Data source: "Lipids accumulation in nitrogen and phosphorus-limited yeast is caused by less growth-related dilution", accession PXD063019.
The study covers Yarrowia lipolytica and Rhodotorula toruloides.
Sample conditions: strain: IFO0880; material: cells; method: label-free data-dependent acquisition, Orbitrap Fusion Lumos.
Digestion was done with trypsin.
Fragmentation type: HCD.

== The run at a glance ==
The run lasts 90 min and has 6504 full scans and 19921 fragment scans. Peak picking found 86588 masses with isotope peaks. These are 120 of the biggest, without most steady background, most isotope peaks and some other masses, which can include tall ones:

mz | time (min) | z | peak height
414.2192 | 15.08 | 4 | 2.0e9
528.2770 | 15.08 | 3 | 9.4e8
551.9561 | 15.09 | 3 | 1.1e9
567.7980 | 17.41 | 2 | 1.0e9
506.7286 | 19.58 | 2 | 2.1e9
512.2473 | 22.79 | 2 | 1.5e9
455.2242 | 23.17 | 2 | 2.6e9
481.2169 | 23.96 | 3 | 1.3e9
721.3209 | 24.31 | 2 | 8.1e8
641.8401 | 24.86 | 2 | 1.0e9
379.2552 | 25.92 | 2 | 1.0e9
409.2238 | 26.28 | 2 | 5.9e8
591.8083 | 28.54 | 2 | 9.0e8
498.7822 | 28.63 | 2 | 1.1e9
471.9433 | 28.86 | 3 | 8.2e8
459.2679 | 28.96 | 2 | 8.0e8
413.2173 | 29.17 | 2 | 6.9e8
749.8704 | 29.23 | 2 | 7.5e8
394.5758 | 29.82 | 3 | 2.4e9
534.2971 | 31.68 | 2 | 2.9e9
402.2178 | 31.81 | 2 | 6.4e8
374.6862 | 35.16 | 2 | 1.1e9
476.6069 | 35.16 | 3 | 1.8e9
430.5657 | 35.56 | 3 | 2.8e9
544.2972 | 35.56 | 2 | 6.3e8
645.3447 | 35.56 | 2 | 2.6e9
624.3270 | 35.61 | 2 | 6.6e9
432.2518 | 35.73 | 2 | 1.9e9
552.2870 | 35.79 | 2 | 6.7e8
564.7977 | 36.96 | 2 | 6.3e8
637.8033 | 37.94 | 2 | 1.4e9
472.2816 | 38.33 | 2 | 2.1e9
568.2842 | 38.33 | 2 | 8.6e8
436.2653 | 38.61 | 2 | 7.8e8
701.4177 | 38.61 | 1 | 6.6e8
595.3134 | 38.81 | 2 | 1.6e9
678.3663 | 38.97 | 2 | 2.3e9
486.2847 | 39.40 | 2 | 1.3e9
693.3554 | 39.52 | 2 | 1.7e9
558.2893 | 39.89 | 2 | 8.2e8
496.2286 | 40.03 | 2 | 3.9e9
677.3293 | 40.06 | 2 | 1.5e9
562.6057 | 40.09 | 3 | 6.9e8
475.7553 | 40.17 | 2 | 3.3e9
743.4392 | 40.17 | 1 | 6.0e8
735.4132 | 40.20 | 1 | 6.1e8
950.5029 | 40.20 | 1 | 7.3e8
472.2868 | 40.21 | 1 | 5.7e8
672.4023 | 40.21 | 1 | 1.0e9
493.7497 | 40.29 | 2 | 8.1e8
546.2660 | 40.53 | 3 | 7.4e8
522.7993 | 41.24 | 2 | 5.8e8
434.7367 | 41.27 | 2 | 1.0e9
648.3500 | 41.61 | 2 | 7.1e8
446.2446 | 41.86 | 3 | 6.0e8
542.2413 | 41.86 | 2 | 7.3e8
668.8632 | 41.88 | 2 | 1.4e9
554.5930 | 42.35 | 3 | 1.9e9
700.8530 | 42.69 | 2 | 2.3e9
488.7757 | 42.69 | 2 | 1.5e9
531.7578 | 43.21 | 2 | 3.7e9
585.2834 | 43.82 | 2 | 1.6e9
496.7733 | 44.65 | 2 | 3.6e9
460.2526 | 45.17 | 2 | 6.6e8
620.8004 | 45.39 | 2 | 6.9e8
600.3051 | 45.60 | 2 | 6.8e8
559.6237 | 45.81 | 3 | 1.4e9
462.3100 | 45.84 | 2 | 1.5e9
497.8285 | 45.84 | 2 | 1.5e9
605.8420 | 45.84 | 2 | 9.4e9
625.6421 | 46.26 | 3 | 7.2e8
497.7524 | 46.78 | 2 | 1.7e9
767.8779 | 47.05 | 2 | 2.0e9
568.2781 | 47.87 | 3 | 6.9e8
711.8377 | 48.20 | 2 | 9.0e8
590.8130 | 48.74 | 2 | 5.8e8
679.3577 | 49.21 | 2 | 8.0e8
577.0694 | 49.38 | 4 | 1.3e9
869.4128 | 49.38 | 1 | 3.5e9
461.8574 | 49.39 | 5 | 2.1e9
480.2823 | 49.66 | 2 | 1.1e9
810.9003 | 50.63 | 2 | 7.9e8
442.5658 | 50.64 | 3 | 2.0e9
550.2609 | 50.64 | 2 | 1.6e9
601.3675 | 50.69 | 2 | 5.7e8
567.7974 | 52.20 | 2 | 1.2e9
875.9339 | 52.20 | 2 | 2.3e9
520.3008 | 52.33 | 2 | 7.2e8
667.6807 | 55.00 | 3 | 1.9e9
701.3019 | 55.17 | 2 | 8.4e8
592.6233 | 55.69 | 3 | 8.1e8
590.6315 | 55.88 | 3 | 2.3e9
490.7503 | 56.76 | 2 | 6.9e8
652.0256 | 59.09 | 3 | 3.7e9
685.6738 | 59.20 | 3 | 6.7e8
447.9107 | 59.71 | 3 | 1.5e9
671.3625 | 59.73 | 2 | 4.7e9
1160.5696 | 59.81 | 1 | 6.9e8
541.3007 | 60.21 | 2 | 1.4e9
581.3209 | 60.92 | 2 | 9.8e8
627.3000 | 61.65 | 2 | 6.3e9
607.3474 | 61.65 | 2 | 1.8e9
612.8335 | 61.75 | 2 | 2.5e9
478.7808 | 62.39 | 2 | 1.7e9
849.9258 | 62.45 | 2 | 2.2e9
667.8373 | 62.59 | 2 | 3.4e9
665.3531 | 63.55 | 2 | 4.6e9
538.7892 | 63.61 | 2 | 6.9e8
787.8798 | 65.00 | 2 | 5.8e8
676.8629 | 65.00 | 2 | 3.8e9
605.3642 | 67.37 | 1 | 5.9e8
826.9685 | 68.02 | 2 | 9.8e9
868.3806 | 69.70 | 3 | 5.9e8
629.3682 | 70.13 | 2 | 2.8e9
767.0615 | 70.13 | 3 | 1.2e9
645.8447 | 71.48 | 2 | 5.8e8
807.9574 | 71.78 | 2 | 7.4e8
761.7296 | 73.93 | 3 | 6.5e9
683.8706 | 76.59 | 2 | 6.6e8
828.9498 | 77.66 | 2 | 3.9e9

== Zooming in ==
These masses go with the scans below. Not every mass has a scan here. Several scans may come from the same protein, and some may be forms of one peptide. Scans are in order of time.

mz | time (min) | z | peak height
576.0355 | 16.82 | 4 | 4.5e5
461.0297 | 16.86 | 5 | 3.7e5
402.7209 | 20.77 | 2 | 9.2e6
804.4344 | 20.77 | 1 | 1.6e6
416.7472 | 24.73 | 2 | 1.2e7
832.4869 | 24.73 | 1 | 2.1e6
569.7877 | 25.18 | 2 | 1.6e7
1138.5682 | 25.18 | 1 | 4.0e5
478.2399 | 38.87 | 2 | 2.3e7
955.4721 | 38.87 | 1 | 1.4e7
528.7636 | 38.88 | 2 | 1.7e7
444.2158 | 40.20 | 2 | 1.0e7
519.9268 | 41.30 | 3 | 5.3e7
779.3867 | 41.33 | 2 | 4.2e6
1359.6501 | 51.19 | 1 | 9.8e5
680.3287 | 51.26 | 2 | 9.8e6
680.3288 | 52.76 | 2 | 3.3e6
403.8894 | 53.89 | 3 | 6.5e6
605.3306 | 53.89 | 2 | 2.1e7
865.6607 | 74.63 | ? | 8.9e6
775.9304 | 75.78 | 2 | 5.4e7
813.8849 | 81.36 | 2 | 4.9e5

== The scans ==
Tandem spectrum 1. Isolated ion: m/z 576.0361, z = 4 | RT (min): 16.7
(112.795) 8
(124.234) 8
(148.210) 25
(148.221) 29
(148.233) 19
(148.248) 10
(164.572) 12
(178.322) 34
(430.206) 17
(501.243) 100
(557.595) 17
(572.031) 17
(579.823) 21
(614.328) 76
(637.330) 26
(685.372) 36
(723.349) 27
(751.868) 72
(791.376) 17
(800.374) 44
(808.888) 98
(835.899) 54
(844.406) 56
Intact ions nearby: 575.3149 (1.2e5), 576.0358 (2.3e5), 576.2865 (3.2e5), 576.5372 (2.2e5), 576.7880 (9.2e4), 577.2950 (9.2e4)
Ranked matches:
- RSDAAIANGGDDQQHIHPSRR (prob. 90%)
Assignments:
m/z 579.82: y9^2
m/z 637.33: y10^2
m/z 723.35: y12^2
m/z 751.87: y13^2
m/z 808.89: y14^2
m/z 844.41: y15^2
m/z 430.21: b4
m/z 501.24: b5
m/z 614.33: b6
m/z 685.37: b7
m/z 800.37: y14-NH3^2
m/z 835.90: y15-NH3^2

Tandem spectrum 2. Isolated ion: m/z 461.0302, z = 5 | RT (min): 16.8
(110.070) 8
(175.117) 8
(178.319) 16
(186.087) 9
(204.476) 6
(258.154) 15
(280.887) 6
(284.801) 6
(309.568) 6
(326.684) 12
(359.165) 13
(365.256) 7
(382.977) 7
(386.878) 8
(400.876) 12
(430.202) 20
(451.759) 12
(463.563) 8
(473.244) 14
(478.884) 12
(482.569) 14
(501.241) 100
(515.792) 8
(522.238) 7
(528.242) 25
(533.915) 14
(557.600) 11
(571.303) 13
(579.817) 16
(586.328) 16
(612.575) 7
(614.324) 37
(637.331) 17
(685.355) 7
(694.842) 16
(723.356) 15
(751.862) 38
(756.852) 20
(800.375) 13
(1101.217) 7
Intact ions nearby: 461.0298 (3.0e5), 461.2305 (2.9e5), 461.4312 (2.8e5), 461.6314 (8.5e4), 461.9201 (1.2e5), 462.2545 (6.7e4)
Same neutral mass as scan 1, in a different charge state and at about the same time. Shared peaks include scan 1's b4, b5, b6, y9^2, y10^2, y12^2 and y13^2.
Ranked matches:
- RSDAAIANGGDDQQHIHPSRR (prob. 99%)
Assignments:
m/z 175.12: y1
m/z 258.15: y4^2
m/z 326.68: y5^2
m/z 451.76: y7^2
m/z 515.79: y8^2
m/z 579.82: y9^2
m/z 386.88: y9^3
m/z 637.33: y10^2
m/z 694.84: y11^2
m/z 463.56: y11^3
m/z 723.36: y12^2
m/z 482.57: y12^3
m/z 751.86: y13^2
m/z 359.17: b3
m/z 430.20: b4
m/z 501.24: b5
m/z 614.32: b6
m/z 685.36: b7
m/z 571.30: y9-NH3^2
m/z 800.38: y14-NH3^2
m/z 473.24: a5
m/z 586.33: a6
m/z 186.09: int AN
m/z 110.07: immonium H

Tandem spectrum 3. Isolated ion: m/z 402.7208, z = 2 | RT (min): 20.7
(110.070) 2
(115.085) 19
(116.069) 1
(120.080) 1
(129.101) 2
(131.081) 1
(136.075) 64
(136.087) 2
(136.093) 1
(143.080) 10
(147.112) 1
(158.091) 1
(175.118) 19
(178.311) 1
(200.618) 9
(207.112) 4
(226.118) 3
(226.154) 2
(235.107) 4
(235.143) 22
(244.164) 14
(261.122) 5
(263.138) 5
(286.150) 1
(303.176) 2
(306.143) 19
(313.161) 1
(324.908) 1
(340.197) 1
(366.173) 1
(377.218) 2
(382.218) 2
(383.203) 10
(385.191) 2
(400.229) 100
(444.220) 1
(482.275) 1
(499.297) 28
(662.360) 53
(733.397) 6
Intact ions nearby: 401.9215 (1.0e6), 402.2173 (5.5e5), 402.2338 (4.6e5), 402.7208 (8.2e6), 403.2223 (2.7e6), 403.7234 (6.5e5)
Ranked matches:
- AAYVPQR (prob. 99%)
Assignments:
m/z 175.12: y1
m/z 303.18: y2
m/z 400.23: y3
m/z 499.30: y4
m/z 662.36: y5
m/z 733.40: y6
m/z 143.08: b2
m/z 306.14: b3
m/z 158.09: y1-NH3
m/z 286.15: y2-NH3
m/z 382.22: y3-H2O
m/z 383.20: y3-NH3
m/z 482.28: y4-NH3
m/z 115.09: a2
m/z 207.11: int AY-CO
m/z 226.12: int PQ
m/z 235.11: int AY
m/z 235.14: int YV-CO
m/z 263.14: int YV
m/z 136.08: immonium Y

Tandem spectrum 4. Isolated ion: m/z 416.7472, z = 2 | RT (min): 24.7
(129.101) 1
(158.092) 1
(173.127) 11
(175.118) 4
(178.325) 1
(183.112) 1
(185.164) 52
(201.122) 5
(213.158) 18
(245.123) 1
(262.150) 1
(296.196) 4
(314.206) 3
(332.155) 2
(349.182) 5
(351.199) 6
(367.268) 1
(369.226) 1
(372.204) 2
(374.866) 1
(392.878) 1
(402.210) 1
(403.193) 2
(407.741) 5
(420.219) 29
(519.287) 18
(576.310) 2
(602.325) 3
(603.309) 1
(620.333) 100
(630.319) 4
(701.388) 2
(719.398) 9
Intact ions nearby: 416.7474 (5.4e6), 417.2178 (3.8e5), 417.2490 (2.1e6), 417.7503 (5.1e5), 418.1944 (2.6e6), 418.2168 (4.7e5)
Ranked matches:
- LVTVASSR (prob. 99%)
Assignments:
m/z 175.12: y1
m/z 262.15: y2
m/z 349.18: y3
m/z 420.22: y4
m/z 519.29: y5
m/z 620.33: y6
m/z 719.40: y7
m/z 213.16: b2
m/z 314.21: b3
m/z 158.09: y1-NH3
m/z 245.12: y2-NH3
m/z 332.16: y3-NH3
m/z 402.21: y4-H2O
m/z 403.19: y4-NH3
m/z 602.33: y6-H2O
m/z 603.31: y6-NH3
m/z 701.39: y7-H2O
m/z 351.20: y7-H2O^2
m/z 296.20: b3-H2O
m/z 185.16: a2
m/z 407.74: precursor-H2O^2
m/z 173.13: int VT-CO
m/z 183.11: int VT-H2O
m/z 201.12: int VT

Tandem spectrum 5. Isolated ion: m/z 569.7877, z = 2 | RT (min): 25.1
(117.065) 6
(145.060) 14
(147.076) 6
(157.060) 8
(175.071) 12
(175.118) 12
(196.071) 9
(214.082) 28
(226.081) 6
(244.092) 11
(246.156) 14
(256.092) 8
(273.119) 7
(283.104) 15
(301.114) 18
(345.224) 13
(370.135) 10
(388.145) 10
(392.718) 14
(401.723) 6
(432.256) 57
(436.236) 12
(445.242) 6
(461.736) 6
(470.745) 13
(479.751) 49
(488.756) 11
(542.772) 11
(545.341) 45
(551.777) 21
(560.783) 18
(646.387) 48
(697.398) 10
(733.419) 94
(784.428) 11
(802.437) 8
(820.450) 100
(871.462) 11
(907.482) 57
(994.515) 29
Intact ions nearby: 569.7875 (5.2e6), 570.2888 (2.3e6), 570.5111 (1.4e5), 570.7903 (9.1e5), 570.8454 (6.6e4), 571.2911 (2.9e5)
Ranked matches:
- GSSSSSTLSVAR (prob. 99%)
Assignments:
m/z 175.12: y1
m/z 246.16: y2
m/z 345.22: y3
m/z 432.26: y4
m/z 545.34: y5
m/z 646.39: y6
m/z 733.42: y7
m/z 820.45: y8
m/z 907.48: y9
m/z 994.52: y10
m/z 145.06: b2
m/z 802.44: y8-H2O
m/z 401.72: y8-H2O^2
m/z 445.24: y9-H2O^2
m/z 488.76: y10-H2O^2
m/z 214.08: b3-H2O
m/z 301.11: b4-H2O
m/z 388.15: b5-H2O
m/z 117.07: a2
m/z 560.78: precursor-H2O^2
m/z 147.08: int SS-CO
m/z 157.06: int SS-H2O
m/z 175.07: int SS

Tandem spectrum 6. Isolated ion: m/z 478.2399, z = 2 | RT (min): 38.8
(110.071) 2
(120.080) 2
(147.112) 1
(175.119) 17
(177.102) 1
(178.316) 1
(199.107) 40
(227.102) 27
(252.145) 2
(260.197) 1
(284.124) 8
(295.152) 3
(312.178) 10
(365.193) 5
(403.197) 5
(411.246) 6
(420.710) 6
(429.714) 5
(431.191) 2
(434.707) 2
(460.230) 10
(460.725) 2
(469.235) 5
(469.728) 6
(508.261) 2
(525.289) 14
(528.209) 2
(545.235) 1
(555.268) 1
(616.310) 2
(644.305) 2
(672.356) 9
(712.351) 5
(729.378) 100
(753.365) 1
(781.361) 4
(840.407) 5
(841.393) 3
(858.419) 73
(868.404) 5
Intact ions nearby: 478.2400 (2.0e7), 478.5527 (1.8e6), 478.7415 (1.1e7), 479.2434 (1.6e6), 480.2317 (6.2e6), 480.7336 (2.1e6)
Ranked matches:
- PEGFNVHR (prob. 99%)
Assignments:
m/z 175.12: y1
m/z 312.18: y2
m/z 411.25: y3
m/z 525.29: y4
m/z 672.36: y5
m/z 729.38: y6
m/z 365.19: y6^2
m/z 858.42: y7
m/z 429.71: y7^2
m/z 227.10: b2
m/z 284.12: b3
m/z 431.19: b4
m/z 545.24: b5
m/z 644.31: b6
m/z 781.36: b7
m/z 295.15: y2-NH3
m/z 508.26: y4-NH3
m/z 712.35: y6-NH3
m/z 840.41: y7-H2O
m/z 841.39: y7-NH3
m/z 420.71: y7-H2O^2
m/z 528.21: b5-NH3
m/z 199.11: a2
m/z 403.20: a4
m/z 616.31: a6
m/z 753.37: a7
m/z 469.24: precursor-H2O^2
m/z 469.73: precursor-NH3^2
m/z 110.07: immonium H
m/z 120.08: immonium F

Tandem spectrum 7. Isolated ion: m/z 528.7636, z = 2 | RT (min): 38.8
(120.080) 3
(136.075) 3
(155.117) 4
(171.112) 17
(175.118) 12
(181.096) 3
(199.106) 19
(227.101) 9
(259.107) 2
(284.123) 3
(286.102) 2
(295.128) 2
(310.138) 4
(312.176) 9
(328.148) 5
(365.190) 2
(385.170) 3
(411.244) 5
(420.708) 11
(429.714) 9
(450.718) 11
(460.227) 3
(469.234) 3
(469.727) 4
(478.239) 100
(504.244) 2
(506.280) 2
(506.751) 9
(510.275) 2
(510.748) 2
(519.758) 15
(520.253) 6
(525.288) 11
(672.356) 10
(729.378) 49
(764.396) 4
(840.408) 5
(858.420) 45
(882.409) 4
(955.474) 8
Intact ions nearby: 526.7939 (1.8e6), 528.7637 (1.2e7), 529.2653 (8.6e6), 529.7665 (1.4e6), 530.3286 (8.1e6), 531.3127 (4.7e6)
Compared with scan 6, the neutral mass is about 101.05 Da heavier. The two peak together, so the shorter may have broken off the longer in the ion source. The peaks in common include scan 6's y2, y3, y4, y5, y6, y6^2, y7 and y7^2. Moved by the same mass: that scan's b2 to 328.15 (b3 here), b3 to 385.17 (b4 here), b7 to 882.41 (b8 here).
Ranked matches:
- TPEGFNVHR (prob. 99%)
Assignments:
m/z 175.12: y1
m/z 312.18: y2
m/z 411.24: y3
m/z 525.29: y4
m/z 672.36: y5
m/z 729.38: y6
m/z 365.19: y6^2
m/z 858.42: y7
m/z 429.71: y7^2
m/z 955.47: y8
m/z 478.24: y8^2
m/z 199.11: b2
m/z 328.15: b3
m/z 385.17: b4
m/z 882.41: b8
m/z 840.41: y7-H2O
m/z 420.71: y7-H2O^2
m/z 469.23: y8-H2O^2
m/z 469.73: y8-NH3^2
m/z 181.10: b2-H2O
m/z 310.14: b3-H2O
m/z 171.11: a2
m/z 519.76: precursor-H2O^2
m/z 520.25: precursor-NH3^2
m/z 227.10: int PE
m/z 284.12: int PEG
m/z 120.08: immonium F

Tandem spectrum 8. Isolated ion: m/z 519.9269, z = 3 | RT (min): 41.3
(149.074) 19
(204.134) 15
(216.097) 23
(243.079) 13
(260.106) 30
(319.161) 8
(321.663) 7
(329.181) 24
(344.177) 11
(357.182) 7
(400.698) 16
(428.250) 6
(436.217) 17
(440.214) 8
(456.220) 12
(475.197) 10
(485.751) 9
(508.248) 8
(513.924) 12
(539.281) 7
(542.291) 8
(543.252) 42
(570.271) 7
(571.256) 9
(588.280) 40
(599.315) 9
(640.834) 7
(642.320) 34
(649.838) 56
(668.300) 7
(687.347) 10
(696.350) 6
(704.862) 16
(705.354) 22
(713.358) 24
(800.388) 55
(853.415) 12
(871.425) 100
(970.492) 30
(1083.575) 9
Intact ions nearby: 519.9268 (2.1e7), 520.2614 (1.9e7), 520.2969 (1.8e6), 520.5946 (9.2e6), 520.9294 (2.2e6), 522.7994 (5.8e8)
Ranked matches:
- MQTNLVASAVSHDGK (prob. 99%)
Assignments:
m/z 204.13: y2
m/z 319.16: y3
m/z 456.22: y4
m/z 543.25: y5
m/z 642.32: y6
m/z 321.66: y6^2
m/z 713.36: y7
m/z 357.18: y7^2
m/z 800.39: y8
m/z 400.70: y8^2
m/z 871.43: y9
m/z 436.22: y9^2
m/z 970.49: y10
m/z 485.75: y10^2
m/z 1083.58: y11
m/z 542.29: y11^2
m/z 599.32: y12^2
m/z 649.84: y13^2
m/z 260.11: b2
m/z 475.20: b4
m/z 588.28: b5
m/z 687.35: b6
m/z 853.42: y9-H2O
m/z 640.83: y13-H2O^2
m/z 704.86: y14-H2O^2
m/z 705.35: y14-NH3^2
m/z 243.08: b2-NH3
m/z 570.27: b5-H2O
m/z 571.26: b5-NH3
m/z 513.92: precursor-H2O^3
m/z 216.10: int TN
m/z 329.18: int TNL
m/z 428.25: int TNLV

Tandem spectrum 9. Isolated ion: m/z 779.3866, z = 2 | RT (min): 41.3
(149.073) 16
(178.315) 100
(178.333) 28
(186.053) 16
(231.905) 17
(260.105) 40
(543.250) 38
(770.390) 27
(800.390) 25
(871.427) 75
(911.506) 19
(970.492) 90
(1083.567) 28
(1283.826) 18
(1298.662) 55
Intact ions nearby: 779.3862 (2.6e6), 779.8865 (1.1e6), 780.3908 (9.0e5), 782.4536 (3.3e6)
Same neutral mass as scan 8, at another charge and at about the same time. Recurring here: that scan's b2, y5, y8, y9, y10 and y11.
Ranked matches:
- MQTNLVASAVSHDGK (prob. 90%)
Assignments:
m/z 543.25: y5
m/z 800.39: y8
m/z 871.43: y9
m/z 970.49: y10
m/z 1083.57: y11
m/z 1298.66: y13
m/z 260.11: b2
m/z 770.39: precursor-H2O^2

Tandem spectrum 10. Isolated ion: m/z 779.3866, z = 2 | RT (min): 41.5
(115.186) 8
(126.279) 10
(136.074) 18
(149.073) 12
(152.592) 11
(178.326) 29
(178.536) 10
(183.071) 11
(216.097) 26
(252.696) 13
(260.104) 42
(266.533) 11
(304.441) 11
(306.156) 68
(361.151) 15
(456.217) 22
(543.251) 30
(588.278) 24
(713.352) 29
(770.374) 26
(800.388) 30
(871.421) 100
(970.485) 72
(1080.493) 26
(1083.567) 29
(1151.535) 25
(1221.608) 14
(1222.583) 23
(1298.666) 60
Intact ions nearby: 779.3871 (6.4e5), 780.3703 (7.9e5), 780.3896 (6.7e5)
Same precursor as scan 9 and at about the same time. Shared peaks include scan 9's b2, y5, y8, y9, y10, y11 and y13.
Ranked matches:
- MQTNLVASAVSHDGK (prob. 99%)
Assignments:
m/z 456.22: y4
m/z 543.25: y5
m/z 713.35: y7
m/z 800.39: y8
m/z 871.42: y9
m/z 970.49: y10
m/z 1083.57: y11
m/z 1298.67: y13
m/z 260.10: b2
m/z 361.15: b3
m/z 588.28: b5
m/z 1221.61: b12-H2O
m/z 1222.58: b12-NH3
m/z 770.37: precursor-H2O^2
m/z 216.10: int TN

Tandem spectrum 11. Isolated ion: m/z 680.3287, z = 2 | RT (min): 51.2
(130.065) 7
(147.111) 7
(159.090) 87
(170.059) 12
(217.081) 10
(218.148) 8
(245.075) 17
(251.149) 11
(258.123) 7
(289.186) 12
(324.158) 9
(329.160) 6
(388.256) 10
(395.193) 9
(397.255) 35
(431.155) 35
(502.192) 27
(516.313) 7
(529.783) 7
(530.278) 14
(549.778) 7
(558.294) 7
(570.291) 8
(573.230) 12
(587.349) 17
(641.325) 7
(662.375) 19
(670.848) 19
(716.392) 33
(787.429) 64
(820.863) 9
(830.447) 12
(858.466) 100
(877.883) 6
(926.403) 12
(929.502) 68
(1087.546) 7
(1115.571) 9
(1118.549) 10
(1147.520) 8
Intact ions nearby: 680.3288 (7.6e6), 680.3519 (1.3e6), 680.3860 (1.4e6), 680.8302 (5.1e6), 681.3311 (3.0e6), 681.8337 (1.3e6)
Ranked matches:
- DEWAAAEAQVAAK (prob. 99%)
Assignments:
m/z 147.11: y1
m/z 218.15: y2
m/z 289.19: y3
m/z 388.26: y4
m/z 516.31: y5
m/z 587.35: y6
m/z 716.39: y7
m/z 787.43: y8
m/z 858.47: y9
m/z 929.50: y10
m/z 1115.57: y11
m/z 558.29: y11^2
m/z 245.08: b2
m/z 431.16: b3
m/z 502.19: b4
m/z 573.23: b5
m/z 549.78: y11-NH3^2
m/z 217.08: a2
m/z 258.12: int WA
m/z 329.16: int WAA
m/z 159.09: immonium W

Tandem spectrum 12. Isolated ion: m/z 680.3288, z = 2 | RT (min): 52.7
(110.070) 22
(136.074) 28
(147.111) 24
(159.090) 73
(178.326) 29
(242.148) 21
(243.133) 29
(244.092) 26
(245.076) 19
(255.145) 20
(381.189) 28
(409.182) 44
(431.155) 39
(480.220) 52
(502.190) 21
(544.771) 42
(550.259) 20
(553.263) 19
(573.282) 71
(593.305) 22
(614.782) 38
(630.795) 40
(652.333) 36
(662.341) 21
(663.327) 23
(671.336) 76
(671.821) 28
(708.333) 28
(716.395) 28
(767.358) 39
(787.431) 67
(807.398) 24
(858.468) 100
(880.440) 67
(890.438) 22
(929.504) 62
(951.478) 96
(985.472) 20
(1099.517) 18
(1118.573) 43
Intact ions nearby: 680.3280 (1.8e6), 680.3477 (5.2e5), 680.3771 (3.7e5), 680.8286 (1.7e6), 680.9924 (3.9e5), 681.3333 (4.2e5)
The same precursor as scan 11. Recurring here: scan 11's b2, b3, b4, y1, y7, y8, y9 and y10.
Ranked matches:
- DEWAAAEAQVAAK (prob. 99%)
Assignments:
m/z 147.11: y1
m/z 716.40: y7
m/z 787.43: y8
m/z 858.47: y9
m/z 929.50: y10
m/z 245.08: b2
m/z 431.16: b3
m/z 502.19: b4
m/z 671.82: precursor-NH3^2
m/z 242.15: int VAA
m/z 159.09: immonium W

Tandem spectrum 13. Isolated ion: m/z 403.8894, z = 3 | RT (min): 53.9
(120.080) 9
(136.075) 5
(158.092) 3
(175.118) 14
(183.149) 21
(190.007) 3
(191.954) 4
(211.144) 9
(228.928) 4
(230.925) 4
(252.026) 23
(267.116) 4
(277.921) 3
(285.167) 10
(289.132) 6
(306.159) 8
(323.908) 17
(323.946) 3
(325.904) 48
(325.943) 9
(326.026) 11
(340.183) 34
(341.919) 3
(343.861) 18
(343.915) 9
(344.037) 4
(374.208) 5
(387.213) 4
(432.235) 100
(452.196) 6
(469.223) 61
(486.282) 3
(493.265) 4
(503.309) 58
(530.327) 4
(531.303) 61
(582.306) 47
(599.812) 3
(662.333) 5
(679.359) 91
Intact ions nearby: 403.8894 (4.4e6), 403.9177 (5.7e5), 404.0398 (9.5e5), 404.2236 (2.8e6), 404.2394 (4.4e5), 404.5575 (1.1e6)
Ranked matches:
- RAGFVPLYMR (prob. 99%)
Assignments:
m/z 175.12: y1
m/z 306.16: y2
m/z 469.22: y3
m/z 582.31: y4
m/z 679.36: y5
m/z 340.18: y5^2
m/z 285.17: b3
m/z 432.24: b4
m/z 531.30: b5
m/z 158.09: y1-NH3
m/z 289.13: y2-NH3
m/z 452.20: y3-NH3
m/z 662.33: y5-NH3
m/z 503.31: a5
m/z 183.15: int PL-CO
m/z 211.14: int PL
m/z 374.21: int PLY
m/z 120.08: immonium F
m/z 136.08: immonium Y

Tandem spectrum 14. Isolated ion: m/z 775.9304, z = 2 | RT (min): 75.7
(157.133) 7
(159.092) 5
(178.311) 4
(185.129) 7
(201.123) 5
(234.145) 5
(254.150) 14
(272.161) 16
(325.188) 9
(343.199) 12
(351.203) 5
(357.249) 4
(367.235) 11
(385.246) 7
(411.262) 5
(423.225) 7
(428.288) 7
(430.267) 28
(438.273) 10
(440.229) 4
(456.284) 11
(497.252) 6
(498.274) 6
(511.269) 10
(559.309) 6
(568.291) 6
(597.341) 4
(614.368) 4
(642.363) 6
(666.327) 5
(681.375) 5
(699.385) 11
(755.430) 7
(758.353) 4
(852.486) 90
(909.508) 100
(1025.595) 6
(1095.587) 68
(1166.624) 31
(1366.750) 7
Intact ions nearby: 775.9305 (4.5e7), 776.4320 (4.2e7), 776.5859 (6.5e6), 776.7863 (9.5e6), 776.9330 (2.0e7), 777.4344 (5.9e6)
Ranked matches:
- ALSLAWGPPVEPVSK (prob. 99%)
Assignments:
m/z 234.15: y2
m/z 430.27: y4
m/z 559.31: y5
m/z 755.43: y7
m/z 852.49: y8
m/z 909.51: y9
m/z 1095.59: y10
m/z 1166.62: y11
m/z 1366.75: y13
m/z 185.13: b2
m/z 272.16: b3
m/z 385.25: b4
m/z 456.28: b5
m/z 642.36: b6
m/z 699.39: b7
m/z 254.15: b3-H2O
m/z 367.24: b4-H2O
m/z 438.27: b5-H2O
m/z 681.38: b7-H2O
m/z 157.13: a2
m/z 357.25: a4
m/z 428.29: a5
m/z 614.37: a6
m/z 201.12: int LS
m/z 351.20: int GPPV
m/z 423.23: int PPVE
m/z 159.09: immonium W

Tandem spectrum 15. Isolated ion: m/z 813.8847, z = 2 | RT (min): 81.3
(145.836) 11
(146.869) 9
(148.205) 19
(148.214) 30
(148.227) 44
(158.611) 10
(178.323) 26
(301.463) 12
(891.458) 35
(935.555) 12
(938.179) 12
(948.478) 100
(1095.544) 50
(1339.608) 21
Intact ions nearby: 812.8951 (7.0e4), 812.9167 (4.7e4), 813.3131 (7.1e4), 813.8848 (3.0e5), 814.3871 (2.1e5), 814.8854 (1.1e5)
Ranked matches:
- SSLDEFGPETLFQ[Deamidated]R (prob. 80%)
Assignments:
m/z 891.46: y7
m/z 948.48: y8
m/z 1095.54: y9
m/z 1339.61: y11

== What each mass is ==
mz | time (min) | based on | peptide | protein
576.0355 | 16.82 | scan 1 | RSDAAIANGGDDQQHIHPSRR | U3 small nucleolar RNA-associated protein 4 (A0A0K3C5A3)
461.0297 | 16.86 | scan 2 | RSDAAIANGGDDQQHIHPSRR | U3 small nucleolar RNA-associated protein 4 (A0A0K3C5A3)
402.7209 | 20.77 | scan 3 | AAYVPQR | U3 small nucleolar RNA-associated protein 4 (A0A0K3C5A3)
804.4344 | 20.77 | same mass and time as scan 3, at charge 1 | AAYVPQR | U3 small nucleolar RNA-associated protein 4 (A0A0K3C5A3)
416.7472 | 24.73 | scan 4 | LVTVASSR | U3 small nucleolar RNA-associated protein 4 (A0A0K3C5A3)
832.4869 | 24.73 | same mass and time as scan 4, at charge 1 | LVTVASSR | U3 small nucleolar RNA-associated protein 4 (A0A0K3C5A3)
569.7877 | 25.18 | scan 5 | GSSSSSTLSVAR | RNA cytidine acetyltransferase (A0A0K3CQU4)
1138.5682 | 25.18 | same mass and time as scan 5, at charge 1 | GSSSSSTLSVAR | RNA cytidine acetyltransferase (A0A0K3CQU4)
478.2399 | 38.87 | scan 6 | PEGFNVHR | 2-oxoglutarate dehydrogenase, mitochondrial (A0A2T0A1L1)
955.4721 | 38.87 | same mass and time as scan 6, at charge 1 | PEGFNVHR | 2-oxoglutarate dehydrogenase, mitochondrial (A0A2T0A1L1)
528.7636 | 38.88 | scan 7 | TPEGFNVHR | 2-oxoglutarate dehydrogenase, mitochondrial (A0A2T0A1L1)
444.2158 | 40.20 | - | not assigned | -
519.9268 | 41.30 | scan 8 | MQTNLVASAVSHDGK | U3 small nucleolar RNA-associated protein 4 (A0A0K3C5A3)
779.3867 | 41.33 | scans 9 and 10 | MQTNLVASAVSHDGK | U3 small nucleolar RNA-associated protein 4 (A0A0K3C5A3)
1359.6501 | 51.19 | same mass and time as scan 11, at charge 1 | DEWAAAEAQVAAK | RNA cytidine acetyltransferase (A0A0K3CQU4)
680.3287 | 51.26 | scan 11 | DEWAAAEAQVAAK | RNA cytidine acetyltransferase (A0A0K3CQU4)
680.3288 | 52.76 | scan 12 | DEWAAAEAQVAAK | RNA cytidine acetyltransferase (A0A0K3CQU4)
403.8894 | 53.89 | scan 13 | RAGFVPLYMR | RNA cytidine acetyltransferase (A0A0K3CQU4)
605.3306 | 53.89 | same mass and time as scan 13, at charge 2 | RAGFVPLYMR | RNA cytidine acetyltransferase (A0A0K3CQU4)
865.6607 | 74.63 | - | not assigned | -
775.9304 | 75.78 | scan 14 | ALSLAWGPPVEPVSK | U3 small nucleolar RNA-associated protein 4 (A0A0K3C5A3)
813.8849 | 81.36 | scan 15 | SSLDEFGPETLFQ[Deamidated]R (uncertain) | 2-oxoglutarate dehydrogenase, mitochondrial (A0A2T0A1L1), if the peptide is right

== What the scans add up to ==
- Scans 1, 2, 3, 4, 8, 9, 10 and 14: 5 peptides of U3 small nucleolar RNA-associated protein 4 (FGENESH: predicted gene_1.695, A0A0K3C5A3). These scans cover residues 252-266, 400-407, 509-515, 606-620 and 871-891 of its 1025 residues.
- Scans 5, 11, 12 and 13: 3 peptides of RNA cytidine acetyltransferase (FGENESH: predicted gene_15.219, A0A0K3CQU4). These scans cover residues 485-496, 771-780 and 1041-1053 of its 1103 residues.
- Scans 6 and 7: 2 peptides of 2-oxoglutarate dehydrogenase, mitochondrial (AAT19DRAFT_10007, A0A2T0A1L1). These scans cover residues 609-617 of its 1020 residues. Scan 15 may belong here too.